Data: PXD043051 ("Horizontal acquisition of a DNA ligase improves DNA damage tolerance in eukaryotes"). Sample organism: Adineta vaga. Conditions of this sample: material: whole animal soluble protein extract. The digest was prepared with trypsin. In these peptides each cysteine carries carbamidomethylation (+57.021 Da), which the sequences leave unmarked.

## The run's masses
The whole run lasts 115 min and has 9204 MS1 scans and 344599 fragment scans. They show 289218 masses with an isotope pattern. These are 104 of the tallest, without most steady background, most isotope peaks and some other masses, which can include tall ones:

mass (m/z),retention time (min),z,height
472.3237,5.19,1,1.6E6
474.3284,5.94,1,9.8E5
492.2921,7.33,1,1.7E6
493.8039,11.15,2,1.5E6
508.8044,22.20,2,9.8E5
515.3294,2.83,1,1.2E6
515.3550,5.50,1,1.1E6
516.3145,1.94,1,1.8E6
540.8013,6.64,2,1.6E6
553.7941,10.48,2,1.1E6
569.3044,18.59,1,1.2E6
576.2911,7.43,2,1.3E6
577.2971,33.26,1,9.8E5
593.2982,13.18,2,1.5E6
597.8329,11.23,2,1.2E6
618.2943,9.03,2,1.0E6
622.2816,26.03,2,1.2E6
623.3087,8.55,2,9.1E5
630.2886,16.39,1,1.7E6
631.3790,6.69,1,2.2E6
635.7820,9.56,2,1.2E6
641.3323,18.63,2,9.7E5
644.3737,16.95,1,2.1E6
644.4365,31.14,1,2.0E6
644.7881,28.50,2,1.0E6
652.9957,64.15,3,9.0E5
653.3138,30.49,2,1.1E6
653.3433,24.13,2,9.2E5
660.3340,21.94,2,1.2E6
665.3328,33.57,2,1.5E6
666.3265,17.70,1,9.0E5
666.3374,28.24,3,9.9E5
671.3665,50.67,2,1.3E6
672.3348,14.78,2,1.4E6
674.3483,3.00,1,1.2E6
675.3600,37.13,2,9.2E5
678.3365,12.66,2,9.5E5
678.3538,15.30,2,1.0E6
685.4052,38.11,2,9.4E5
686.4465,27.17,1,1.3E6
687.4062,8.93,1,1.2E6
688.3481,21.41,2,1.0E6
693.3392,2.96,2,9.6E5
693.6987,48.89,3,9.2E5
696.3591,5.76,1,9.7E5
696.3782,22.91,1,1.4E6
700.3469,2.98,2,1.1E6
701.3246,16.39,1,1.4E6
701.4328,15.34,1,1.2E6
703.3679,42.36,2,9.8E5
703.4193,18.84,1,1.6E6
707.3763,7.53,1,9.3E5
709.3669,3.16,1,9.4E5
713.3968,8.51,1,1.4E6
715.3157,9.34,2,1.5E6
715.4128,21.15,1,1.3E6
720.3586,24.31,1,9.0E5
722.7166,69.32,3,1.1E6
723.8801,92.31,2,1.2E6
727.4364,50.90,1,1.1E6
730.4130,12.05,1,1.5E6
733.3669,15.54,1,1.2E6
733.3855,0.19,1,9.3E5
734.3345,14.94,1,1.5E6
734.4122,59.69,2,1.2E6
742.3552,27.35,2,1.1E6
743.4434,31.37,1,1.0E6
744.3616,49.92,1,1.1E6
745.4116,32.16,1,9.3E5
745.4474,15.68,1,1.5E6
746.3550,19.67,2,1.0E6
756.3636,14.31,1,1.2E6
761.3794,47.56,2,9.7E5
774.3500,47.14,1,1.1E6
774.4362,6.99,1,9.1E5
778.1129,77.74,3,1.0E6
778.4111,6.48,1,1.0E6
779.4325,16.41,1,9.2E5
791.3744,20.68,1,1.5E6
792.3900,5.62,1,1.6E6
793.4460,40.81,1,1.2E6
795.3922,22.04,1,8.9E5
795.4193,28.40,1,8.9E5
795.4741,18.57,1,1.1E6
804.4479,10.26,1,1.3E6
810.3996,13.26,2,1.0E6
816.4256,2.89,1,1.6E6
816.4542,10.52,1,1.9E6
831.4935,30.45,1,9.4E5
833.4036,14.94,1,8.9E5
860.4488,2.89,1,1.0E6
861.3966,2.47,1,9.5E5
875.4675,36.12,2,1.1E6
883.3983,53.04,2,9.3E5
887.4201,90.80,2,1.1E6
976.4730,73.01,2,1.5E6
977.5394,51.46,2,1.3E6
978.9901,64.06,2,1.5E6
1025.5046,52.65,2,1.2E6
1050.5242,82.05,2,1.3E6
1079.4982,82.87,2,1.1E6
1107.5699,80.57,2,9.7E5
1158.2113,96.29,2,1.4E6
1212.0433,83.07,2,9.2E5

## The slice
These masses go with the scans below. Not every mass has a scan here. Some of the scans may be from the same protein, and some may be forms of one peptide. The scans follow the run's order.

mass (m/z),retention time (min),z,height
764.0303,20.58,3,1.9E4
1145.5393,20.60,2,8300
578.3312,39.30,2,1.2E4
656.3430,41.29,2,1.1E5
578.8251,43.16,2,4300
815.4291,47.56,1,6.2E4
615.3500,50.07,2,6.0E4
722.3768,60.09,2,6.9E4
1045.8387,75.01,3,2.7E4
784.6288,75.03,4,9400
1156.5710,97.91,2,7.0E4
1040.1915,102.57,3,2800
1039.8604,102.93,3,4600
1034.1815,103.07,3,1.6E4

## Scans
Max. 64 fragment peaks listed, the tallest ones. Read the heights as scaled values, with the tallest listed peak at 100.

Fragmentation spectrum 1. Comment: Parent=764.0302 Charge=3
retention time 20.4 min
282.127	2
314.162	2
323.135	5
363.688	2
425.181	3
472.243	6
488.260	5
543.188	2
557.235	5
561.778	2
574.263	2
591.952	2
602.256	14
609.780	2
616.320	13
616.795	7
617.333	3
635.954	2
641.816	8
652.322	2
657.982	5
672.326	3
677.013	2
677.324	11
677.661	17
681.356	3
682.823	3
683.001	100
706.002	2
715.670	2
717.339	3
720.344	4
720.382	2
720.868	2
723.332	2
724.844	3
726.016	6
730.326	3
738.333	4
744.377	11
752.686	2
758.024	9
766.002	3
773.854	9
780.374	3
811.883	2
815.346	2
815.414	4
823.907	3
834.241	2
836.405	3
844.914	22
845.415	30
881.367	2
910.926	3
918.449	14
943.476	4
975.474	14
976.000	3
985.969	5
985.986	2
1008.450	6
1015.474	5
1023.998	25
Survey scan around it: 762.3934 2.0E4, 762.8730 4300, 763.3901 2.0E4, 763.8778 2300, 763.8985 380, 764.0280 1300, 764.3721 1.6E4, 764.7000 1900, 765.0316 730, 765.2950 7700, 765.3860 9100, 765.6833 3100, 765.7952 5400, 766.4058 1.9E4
Annotation: 323.135 -> b4-18 | 425.181 -> internal NFY | 472.243 -> y8(2+) | 488.260 -> y4 | 574.263 -> a6 | 602.256 -> b6 | 616.320 -> y5 | 641.816 -> y11(2+) | 683.001 -> y17(3+) | 726.016 -> y18(3+) | 738.333 -> b13(2+) | 744.377 -> y6 | 758.024 -> p-18(3+) | 773.854 -> b14(2+) | 815.414 -> y7 | 836.405 -> y14-17(2+) | 844.914 -> y14(2+) | 845.415 -> y14(2+) isotope | 918.449 -> y15(2+) | 943.476 -> y8 | 975.474 -> y16(2+) | 1008.450 -> b9 | 1015.474 -> y17-17(2+) | 1023.998 -> y17(2+)
Suggested sequence: GGEPNFYSRPNQQAQQGQQR - very strong, 99%

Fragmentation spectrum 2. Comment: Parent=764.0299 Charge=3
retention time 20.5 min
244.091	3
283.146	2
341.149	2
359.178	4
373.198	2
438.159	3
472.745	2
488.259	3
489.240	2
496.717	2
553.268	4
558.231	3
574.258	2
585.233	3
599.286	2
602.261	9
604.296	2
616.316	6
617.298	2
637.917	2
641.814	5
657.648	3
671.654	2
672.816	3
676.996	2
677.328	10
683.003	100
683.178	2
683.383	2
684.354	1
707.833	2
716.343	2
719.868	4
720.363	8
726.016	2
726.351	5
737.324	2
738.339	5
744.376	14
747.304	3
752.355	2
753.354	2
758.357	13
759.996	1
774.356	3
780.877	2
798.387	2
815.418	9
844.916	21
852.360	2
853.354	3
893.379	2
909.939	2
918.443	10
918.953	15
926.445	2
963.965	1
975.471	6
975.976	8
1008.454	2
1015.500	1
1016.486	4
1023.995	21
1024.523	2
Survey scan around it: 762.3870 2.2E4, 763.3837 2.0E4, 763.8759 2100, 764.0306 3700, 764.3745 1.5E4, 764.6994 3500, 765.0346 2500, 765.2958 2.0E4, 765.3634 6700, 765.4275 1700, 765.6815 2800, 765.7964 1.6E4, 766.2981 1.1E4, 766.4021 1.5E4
The same precursor as scan 1 and at about the same time. Shared peaks include that scan's y7, y11(2+), y14(2+), y15(2+), y16(2+), y17(2+), y17(3+) and y18(3+).
Annotation: 244.091 -> b3 | 341.149 -> b4 | 438.159 -> b5-17 | 488.259 -> y4 | 553.268 -> b10(2+) | 585.233 -> b6-17 | 599.286 -> y5-17 | 602.261 -> b6 | 616.316 -> y5 | 641.814 -> y11(2+) | 683.003 -> y17(3+) | 719.868 -> y12(2+) | 726.016 -> y18(3+) | 738.339 -> b13(2+) | 744.376 -> y6 | 747.304 -> b7-18 | 758.357 -> p-17(3+) | 798.387 -> y7-17 | 815.418 -> y7 | 844.916 -> y14(2+) | 852.360 -> b8 | 909.939 -> y15-17(2+) | 918.443 -> y15(2+) | 918.953 -> y15(2+) isotope | 926.445 -> y8-17 | 975.471 -> y16(2+) | 975.976 -> y16(2+) isotope | 1008.454 -> b9 | 1015.500 -> y17-17(2+) | 1023.995 -> y17(2+)
Suggested sequence: GGEPNFYSRPNQQAQQGQQR - very strong, 99%

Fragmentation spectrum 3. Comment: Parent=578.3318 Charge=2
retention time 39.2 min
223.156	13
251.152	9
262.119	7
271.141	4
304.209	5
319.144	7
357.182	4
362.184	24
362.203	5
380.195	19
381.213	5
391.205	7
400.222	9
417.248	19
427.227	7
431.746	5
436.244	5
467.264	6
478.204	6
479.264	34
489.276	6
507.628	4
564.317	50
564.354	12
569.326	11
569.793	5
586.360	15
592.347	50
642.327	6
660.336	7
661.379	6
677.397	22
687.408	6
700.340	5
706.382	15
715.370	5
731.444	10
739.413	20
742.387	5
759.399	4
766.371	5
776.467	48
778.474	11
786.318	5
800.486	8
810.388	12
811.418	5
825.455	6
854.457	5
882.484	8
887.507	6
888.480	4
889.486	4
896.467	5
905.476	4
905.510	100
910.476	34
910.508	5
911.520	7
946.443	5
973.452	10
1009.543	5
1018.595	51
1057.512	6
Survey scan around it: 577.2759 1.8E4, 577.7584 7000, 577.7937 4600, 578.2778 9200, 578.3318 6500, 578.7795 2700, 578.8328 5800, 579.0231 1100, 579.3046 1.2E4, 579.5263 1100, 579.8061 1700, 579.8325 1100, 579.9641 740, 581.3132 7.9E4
Annotation: 223.156 -> a2 | 251.152 -> b2 | 262.119 -> internal FN | 271.141 -> internal NGV | 362.184 -> b3-18 | 380.195 -> b3 | 400.222 -> y4-17 | 417.248 -> y4 | 427.227 -> b7(2+) | 479.264 -> b4 | 564.317 -> y5 | 564.354 -> a5 | 569.326 -> p-18(2+) | 592.347 -> b5 | 677.397 -> y6 | 739.413 -> b6 | 776.467 -> y7 | 882.484 -> a8 | 887.507 -> y8-18 | 888.480 -> y8-17 | 889.486 -> y8-17 isotope | 905.510 -> y8 | 910.476 -> b8 | 1009.543 -> b9 | 1018.595 -> y9
Suggested sequence: HIEVIFNGVK - very strong, 99%

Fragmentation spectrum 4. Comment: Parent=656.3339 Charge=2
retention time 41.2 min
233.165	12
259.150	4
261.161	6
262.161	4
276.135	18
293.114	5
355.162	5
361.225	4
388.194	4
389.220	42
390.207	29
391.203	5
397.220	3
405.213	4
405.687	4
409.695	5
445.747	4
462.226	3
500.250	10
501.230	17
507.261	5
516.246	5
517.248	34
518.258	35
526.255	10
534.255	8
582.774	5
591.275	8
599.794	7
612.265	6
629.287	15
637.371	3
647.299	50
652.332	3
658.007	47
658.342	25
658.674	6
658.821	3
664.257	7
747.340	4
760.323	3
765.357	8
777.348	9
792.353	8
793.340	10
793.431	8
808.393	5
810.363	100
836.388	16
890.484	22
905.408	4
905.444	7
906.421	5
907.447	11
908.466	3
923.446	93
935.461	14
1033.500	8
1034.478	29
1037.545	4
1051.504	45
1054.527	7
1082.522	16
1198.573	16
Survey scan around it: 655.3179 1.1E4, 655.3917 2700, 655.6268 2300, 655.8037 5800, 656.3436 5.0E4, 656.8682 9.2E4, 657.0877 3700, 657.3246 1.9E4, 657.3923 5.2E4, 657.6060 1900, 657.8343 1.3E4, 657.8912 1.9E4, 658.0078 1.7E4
Annotation: 233.165 -> a2 | 261.161 -> b2 | 276.135 -> internal FQ | 293.114 -> internal YE | 361.225 -> a3 | 389.220 -> b3 | 405.213 -> internal QLY | 405.687 -> y6(2+) | 462.226 -> y7(2+) | 500.250 -> y4-18 | 501.230 -> y4-17 | 517.248 -> y8-18(2+) | 518.258 -> y4 | 526.255 -> y8(2+) | 534.255 -> internal QLYE | 591.275 -> y9-17(2+) | 599.794 -> y9(2+) | 629.287 -> y5-18 | 647.299 -> y5 | 792.353 -> y6-18 | 793.340 -> y6-17 | 810.363 -> y6 | 905.444 -> b7-17 | 906.421 -> y7-17 | 923.446 -> y7 | 1033.500 -> y8-18 | 1034.478 -> y8-17 | 1051.504 -> y8 | 1198.573 -> y9
Suggested sequence: IFQLYEQNEK - very strong, 99%

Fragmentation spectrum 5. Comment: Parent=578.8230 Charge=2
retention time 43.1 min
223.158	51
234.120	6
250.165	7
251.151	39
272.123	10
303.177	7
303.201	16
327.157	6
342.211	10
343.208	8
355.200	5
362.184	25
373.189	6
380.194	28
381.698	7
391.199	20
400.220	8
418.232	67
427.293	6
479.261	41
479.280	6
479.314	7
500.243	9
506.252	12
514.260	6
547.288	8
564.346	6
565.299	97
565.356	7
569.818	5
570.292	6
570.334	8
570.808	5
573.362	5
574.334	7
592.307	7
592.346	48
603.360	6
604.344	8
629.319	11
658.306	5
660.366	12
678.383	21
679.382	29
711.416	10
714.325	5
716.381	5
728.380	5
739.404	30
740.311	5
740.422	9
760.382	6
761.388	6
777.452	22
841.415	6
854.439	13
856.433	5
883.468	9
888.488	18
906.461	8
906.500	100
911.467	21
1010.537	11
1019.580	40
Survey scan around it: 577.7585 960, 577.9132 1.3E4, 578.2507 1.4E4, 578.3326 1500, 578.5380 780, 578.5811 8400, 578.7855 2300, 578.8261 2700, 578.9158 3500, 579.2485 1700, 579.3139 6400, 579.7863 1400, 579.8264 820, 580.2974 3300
Against scan 3, the neutral mass is about 0.98 Da heavier. The peaks in common include that scan's b2, b3, b4, b5 and b6. Shifted by that mass: that scan's b8 to 911.467, b9 to 1010.537, y4 to 418.232, y5 to 565.299, y6 to 678.383.
Annotation: 223.158 -> a2 | 251.151 -> b2 | 272.123 -> internal N[Deamidated]GV | 303.201 -> y3 | 362.184 -> b3-18 | 380.194 -> b3 | 400.220 -> y4-18 | 418.232 -> y4 | 479.261 -> b4 | 565.299 -> y5 | 569.818 -> p-18(2+) | 574.334 -> b5-18 | 592.346 -> b5 | 678.383 -> y6 | 711.416 -> a6 | 739.404 -> b6 | 777.452 -> y7 | 854.439 -> b7 | 883.468 -> a8 | 888.488 -> y8-18 | 906.500 -> y8 | 911.467 -> b8 | 1010.537 -> b9 | 1019.580 -> y9
Suggested sequence: HIEVIFN[Deamidated]GVK - very strong, 99%

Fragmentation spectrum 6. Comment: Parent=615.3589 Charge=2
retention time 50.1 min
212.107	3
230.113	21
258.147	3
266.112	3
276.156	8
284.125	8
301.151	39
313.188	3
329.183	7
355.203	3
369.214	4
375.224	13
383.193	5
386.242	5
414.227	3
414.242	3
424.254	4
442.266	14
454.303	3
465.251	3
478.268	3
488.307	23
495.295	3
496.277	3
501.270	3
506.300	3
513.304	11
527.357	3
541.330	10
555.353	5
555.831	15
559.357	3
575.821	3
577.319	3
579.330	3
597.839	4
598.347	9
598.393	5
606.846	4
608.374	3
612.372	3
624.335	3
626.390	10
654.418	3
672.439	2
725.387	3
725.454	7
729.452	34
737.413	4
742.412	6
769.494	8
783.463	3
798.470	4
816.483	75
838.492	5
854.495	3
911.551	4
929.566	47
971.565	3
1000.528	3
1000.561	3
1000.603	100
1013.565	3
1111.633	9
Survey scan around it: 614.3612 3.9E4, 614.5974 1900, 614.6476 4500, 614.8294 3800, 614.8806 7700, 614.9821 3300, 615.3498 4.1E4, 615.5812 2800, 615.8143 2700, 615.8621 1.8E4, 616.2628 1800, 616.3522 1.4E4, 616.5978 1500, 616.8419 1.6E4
Annotation: 230.113 -> b2 | 258.147 -> y2-18 | 276.156 -> y2 | 284.125 -> b3-17 | 301.151 -> b3 | 313.188 -> internal QAL | 329.183 -> internal SLQ | 375.224 -> y3 | 442.266 -> internal LSLQ | 454.303 -> internal LQLV | 488.307 -> y4 | 501.270 -> b5 | 555.831 -> y10-18(2+) | 606.846 -> p-17(2+) | 725.387 -> b7-17 | 729.452 -> y6 | 742.412 -> b7 | 798.470 -> y7-18 | 816.483 -> y7 | 911.551 -> y8-18 | 929.566 -> y8 | 1000.603 -> y9 | 1111.633 -> y10-17
Suggested sequence: TQALSLQLVEK - very strong, 99%

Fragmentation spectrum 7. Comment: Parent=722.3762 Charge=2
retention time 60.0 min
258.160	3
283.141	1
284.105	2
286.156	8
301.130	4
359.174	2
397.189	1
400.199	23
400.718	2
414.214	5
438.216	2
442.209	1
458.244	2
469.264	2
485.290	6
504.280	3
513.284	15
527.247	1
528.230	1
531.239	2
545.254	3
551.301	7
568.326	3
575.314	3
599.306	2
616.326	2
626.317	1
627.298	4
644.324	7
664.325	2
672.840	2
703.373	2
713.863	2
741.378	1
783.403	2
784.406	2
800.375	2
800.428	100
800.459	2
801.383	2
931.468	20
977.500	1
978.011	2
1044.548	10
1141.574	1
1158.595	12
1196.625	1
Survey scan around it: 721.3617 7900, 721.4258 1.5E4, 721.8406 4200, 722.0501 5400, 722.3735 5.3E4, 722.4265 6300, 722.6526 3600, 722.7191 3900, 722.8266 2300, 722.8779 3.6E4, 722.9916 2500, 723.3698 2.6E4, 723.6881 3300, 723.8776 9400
Annotation: 258.160 -> a2 | 286.156 -> b2 | 301.130 -> internal WN | 359.174 -> internal NLM | 400.199 -> b3 | 400.718 -> y7(2+) | 414.214 -> internal WNL | 485.290 -> a4 | 504.280 -> y4 | 513.284 -> b4 | 527.247 -> internal PQATE | 545.254 -> internal WNLM | 575.314 -> y5 | 616.326 -> a5 | 626.317 -> b5-18 | 627.298 -> b5-17 | 644.324 -> b5 | 664.325 -> y11-17(2+) | 672.840 -> y11(2+) | 703.373 -> y6 | 713.863 -> p-17(2+) | 741.378 -> b6 | 783.403 -> y7-17 | 784.406 -> y7-17 isotope | 800.428 -> y7 | 931.468 -> y8 | 1044.548 -> y9 | 1141.574 -> y10-17 | 1158.595 -> y10
Suggested sequence: VWNLMPQATEVR - very strong, 99%

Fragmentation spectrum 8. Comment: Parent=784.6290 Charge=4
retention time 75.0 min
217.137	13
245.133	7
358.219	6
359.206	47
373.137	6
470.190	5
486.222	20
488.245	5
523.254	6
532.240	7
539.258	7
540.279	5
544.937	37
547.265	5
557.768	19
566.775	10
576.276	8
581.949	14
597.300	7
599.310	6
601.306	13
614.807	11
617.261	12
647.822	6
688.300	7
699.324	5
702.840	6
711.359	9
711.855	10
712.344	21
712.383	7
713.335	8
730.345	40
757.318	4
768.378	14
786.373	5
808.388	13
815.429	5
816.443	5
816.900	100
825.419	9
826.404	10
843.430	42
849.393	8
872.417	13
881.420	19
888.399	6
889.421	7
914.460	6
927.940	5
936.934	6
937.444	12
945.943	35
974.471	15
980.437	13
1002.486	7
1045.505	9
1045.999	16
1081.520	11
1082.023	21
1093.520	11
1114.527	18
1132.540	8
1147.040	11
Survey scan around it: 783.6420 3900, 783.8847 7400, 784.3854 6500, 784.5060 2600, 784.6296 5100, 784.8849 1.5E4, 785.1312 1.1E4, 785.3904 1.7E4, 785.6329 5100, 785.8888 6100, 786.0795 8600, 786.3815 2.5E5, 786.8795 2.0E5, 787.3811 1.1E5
Annotation: 217.137 -> a2 | 245.133 -> b2 | 358.219 -> b3 | 359.206 -> y3 | 373.137 -> internal NEE | 470.190 -> internal EEPN | 486.222 -> internal INEE | 540.279 -> internal PNQTV | 544.937 -> y14(3+) | 547.265 -> y9(2+) | 601.306 -> b5 | 702.840 -> y12-17(2+) | 711.359 -> y12(2+) | 711.855 -> y12(2+) isotope | 712.344 -> y6 | 730.345 -> b6 | 768.378 -> y13(2+) | 808.388 -> y14-17(2+) | 816.900 -> y14(2+) | 825.419 -> b7-18 | 826.404 -> b7-17 | 843.430 -> b7 | 849.393 -> y7 | 872.417 -> y15-18(2+) | 881.420 -> y15(2+) | 936.934 -> y16-18(2+) | 937.444 -> y16-18(2+) isotope | 945.943 -> y16(2+) | 974.471 -> b8 | 980.437 -> y8 | 1002.486 -> y17(2+) | 1045.505 -> b9 | 1045.999 -> y18(2+) | 1081.520 -> y19(2+) | 1082.023 -> y19(2+) isotope | 1093.520 -> y9 | 1114.527 -> b10-18 | 1132.540 -> b10 | 1147.040 -> y20(2+)
Suggested sequence: MIINEELMASLEEPNQTVIMHHTDPSR - very strong, 99%

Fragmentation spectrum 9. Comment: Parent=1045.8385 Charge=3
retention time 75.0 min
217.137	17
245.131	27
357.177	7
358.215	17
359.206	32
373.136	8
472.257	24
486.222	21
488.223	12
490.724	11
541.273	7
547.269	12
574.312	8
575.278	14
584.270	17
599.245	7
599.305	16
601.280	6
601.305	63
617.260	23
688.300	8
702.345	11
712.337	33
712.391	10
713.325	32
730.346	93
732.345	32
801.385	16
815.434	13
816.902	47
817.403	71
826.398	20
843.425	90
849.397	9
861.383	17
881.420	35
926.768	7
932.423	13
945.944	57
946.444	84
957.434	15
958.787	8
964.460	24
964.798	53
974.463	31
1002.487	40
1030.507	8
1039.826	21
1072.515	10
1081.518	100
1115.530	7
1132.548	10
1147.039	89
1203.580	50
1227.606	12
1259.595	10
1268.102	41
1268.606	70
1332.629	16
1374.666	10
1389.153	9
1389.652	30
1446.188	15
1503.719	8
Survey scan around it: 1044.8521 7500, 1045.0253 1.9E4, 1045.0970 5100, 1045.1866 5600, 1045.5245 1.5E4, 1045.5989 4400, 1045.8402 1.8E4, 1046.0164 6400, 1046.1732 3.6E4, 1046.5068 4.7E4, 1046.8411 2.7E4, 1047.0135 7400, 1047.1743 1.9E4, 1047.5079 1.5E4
The same neutral mass as scan 8, at another charge and at about the same time. The peaks in common include that scan's y7, y9(2+), y14(2+), y15(2+), y16(2+), y17(2+), y19(2+) and y20(2+).
Annotation: 217.137 -> a2 | 245.131 -> b2 | 357.177 -> internal INE | 358.215 -> b3 | 359.206 -> y3 | 373.136 -> internal NEE | 472.257 -> b4 | 486.222 -> internal INEE | 490.724 -> y8(2+) | 547.269 -> y9(2+) | 575.278 -> y5 | 584.270 -> b5-17 | 601.305 -> b5 | 702.345 -> y12-18(2+) | 712.337 -> y6 | 713.325 -> b6-17 | 730.346 -> b6 | 815.434 -> a7 | 816.902 -> y14(2+) | 817.403 -> y14(2+) isotope | 826.398 -> b7-17 | 843.425 -> b7 | 849.397 -> y7 | 881.420 -> y15(2+) | 926.768 -> y24(3+) | 945.944 -> y16(2+) | 946.444 -> y16(2+) isotope | 957.434 -> b8-17 | 964.460 -> y25(3+) | 964.798 -> y25(3+) isotope | 974.463 -> b8 | 1002.487 -> y17(2+) | 1039.826 -> p-18(3+) | 1072.515 -> y19-18(2+) | 1081.518 -> y19(2+) | 1132.548 -> b10 | 1147.039 -> y20(2+) | 1203.580 -> y21(2+) | 1227.606 -> b11-18 | 1259.595 -> y22-17(2+) | 1268.102 -> y22(2+) | 1268.606 -> y22(2+) isotope | 1332.629 -> y23(2+) | 1374.666 -> b12 | 1389.153 -> b24(2+) | 1389.652 -> y24(2+) | 1446.188 -> y25(2+) | 1503.719 -> b13
Suggested sequence: MIINEELMASLEEPNQTVIMHHTDPSR - very strong, 99%

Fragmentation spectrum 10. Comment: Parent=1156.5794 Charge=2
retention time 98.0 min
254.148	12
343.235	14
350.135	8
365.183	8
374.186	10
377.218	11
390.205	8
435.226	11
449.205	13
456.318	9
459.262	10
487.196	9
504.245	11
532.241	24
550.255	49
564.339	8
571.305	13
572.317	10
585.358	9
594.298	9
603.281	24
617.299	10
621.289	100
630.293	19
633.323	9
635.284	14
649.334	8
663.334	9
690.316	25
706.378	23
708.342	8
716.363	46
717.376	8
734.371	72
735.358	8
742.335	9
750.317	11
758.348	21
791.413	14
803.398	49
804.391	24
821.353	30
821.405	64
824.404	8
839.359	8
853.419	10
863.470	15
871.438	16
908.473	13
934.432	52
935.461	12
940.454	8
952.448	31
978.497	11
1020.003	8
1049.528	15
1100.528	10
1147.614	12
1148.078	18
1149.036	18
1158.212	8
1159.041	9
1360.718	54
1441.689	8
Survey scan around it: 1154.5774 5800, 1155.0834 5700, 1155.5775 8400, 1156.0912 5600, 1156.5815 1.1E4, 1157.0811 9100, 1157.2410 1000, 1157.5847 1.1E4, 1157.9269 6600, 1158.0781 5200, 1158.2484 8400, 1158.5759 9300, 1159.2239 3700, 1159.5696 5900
Annotation: 254.148 -> b3-18 | 343.235 -> y3 | 350.135 -> internal YDA | 390.205 -> internal FEL | 435.226 -> b4 | 449.205 -> internal VYDA | 456.318 -> y4 | 532.241 -> b5-18 | 550.255 -> b5 | 585.358 -> y5 | 603.281 -> b6-18 | 621.289 -> b6 | 706.378 -> a7 | 716.363 -> b7-18 | 734.371 -> b7 | 803.398 -> b8-18 | 821.405 -> b8 | 863.470 -> y7 | 934.432 -> b9-18 | 952.448 -> b9 | 978.497 -> y8 | 1049.528 -> y9 | 1148.078 -> p-17(2+) | 1360.718 -> y12
Suggested sequence: ATVYDAISMPTLADMFELPVK - very strong, 99%

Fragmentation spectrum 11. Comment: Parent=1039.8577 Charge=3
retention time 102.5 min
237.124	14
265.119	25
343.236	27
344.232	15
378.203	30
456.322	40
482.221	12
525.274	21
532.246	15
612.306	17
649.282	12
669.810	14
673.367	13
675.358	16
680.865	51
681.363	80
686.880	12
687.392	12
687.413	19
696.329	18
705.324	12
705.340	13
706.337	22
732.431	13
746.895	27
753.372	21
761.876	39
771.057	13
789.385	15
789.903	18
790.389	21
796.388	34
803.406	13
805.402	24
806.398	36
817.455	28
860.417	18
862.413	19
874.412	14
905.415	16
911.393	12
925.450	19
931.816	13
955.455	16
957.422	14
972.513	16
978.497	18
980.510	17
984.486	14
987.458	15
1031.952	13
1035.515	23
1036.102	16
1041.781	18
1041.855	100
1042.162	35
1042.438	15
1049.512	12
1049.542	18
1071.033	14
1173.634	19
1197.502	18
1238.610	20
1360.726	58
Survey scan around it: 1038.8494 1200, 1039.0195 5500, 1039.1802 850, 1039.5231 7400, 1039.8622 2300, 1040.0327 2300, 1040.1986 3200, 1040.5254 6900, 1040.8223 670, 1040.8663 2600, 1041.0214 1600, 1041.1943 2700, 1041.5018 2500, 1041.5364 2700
Annotation: 237.124 -> a2 | 265.119 -> b2 | 343.236 -> y3 | 378.203 -> b3 | 456.322 -> y4 | 525.274 -> b4 | 680.865 -> y12(2+) | 681.363 -> y12(2+) isotope | 732.431 -> y6 | 789.385 -> b6 | 790.389 -> b6 isotope | 860.417 -> b7 | 978.497 -> y8 | 1049.542 -> y9 | 1360.726 -> y12
Suggested sequence: TYLFTYATVYDAISM[Oxidation]PTLADMFELPVK as its M+1 isotope - strong, 90%

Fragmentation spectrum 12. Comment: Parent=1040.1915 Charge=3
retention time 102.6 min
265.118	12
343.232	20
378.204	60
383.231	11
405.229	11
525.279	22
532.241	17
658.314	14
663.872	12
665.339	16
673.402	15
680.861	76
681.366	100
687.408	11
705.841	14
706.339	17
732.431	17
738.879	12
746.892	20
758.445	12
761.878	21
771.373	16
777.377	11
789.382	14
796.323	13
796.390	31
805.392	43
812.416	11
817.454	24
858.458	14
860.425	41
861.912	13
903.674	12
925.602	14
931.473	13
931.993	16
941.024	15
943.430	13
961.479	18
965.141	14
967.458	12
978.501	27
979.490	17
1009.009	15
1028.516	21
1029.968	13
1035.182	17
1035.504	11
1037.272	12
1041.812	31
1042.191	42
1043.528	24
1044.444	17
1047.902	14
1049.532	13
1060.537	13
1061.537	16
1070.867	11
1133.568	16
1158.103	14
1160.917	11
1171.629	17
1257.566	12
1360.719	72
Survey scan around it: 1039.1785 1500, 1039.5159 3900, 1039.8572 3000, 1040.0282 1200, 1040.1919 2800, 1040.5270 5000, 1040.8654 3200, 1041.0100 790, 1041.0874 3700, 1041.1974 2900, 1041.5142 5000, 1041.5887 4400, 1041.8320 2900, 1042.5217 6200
Annotation: 265.118 -> b2 | 343.232 -> y3 | 378.204 -> b3 | 383.231 -> internal PTLA | 525.279 -> b4 | 680.861 -> y12(2+) | 681.366 -> y12(2+) isotope | 732.431 -> y6 | 771.373 -> b6-18 | 789.382 -> b6 | 860.425 -> b7 | 961.479 -> b8 | 978.501 -> y8 | 1049.532 -> y9 | 1060.537 -> b9 | 1061.537 -> b9 isotope | 1360.719 -> y12
Suggested sequence: TYLFTYATVYDAISM[Oxidation]PTLADMFELPVK as its M+2 isotope - strong, 90%

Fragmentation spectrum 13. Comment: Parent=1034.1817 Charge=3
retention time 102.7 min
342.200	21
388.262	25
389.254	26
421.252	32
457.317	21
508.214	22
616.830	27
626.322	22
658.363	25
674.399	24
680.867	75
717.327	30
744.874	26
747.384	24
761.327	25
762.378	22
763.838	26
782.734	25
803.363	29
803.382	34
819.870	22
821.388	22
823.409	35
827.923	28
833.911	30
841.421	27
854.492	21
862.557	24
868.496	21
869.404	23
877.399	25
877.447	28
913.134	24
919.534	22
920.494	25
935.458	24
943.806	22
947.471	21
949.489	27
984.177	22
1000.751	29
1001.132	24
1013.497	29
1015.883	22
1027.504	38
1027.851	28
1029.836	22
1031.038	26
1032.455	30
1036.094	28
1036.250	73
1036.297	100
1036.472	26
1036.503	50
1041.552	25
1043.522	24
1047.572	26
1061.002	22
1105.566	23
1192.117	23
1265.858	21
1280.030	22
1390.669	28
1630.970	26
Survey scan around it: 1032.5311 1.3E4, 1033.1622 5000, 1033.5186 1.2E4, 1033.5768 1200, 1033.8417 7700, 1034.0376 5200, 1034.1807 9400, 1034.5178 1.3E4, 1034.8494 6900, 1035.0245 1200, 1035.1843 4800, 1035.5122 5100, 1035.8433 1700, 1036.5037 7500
Annotation: 626.322 -> b5 | 680.867 -> y12(2+)
Suggested sequence: TYLFTYATVYDAISMPTLADMFELPVK - weak, 45%

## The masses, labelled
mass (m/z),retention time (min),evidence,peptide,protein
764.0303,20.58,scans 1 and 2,GGEPNFYSRPNQQAQQGQQR,Eukaryotic translation initiation factor 3 subunit C (A0A815UQH6)
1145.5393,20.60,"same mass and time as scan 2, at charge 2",GGEPNFYSRPNQQAQQGQQR,Eukaryotic translation initiation factor 3 subunit C (A0A815UQH6)
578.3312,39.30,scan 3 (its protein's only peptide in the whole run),HIEVIFNGVK,DUF427 domain-containing protein (A0A813SX42) (rests on one peptide)
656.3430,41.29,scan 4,IFQLYEQNEK,Eukaryotic translation initiation factor 3 subunit C (A0A815UQH6)
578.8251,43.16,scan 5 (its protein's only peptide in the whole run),HIEVIFN[Deamidated]GVK,DUF427 domain-containing protein (A0A813SX42) (rests on one peptide)
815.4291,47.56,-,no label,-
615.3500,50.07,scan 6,TQALSLQLVEK,Eukaryotic translation initiation factor 3 subunit C (A0A815UQH6)
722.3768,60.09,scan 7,VWNLMPQATEVR,Eukaryotic translation initiation factor 3 subunit C (A0A815UQH6)
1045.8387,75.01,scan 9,MIINEELMASLEEPNQTVIMHHTDPSR,Eukaryotic translation initiation factor 3 subunit C (A0A815UQH6)
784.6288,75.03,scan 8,MIINEELMASLEEPNQTVIMHHTDPSR,Eukaryotic translation initiation factor 3 subunit C (A0A815UQH6)
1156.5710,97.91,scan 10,ATVYDAISMPTLADMFELPVK,Eukaryotic translation initiation factor 3 subunit C (A0A815UQH6)
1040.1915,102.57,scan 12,TYLFTYATVYDAISM[Oxidation]PTLADMFELPVK as its M+2 isotope,Eukaryotic translation initiation factor 3 subunit C (A0A815UQH6)
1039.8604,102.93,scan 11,TYLFTYATVYDAISM[Oxidation]PTLADMFELPVK as its M+1 isotope,Eukaryotic translation initiation factor 3 subunit C (A0A815UQH6)
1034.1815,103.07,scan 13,TYLFTYATVYDAISMPTLADMFELPVK (only a guess),"Eukaryotic translation initiation factor 3 subunit C (A0A815UQH6), if the peptide is right"

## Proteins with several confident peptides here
- Scans 1, 2, 4, 6, 7, 8, 9, 10, 11 and 12: 7 peptides of Eukaryotic translation initiation factor 3 subunit C (BJG266_LOCUS44057, A0A815UQH6, Adineta steineri). These scans cover residues 751-762, 776-802, 811-858 and 864-883 of its 918 residues. Scan 13 may belong here too.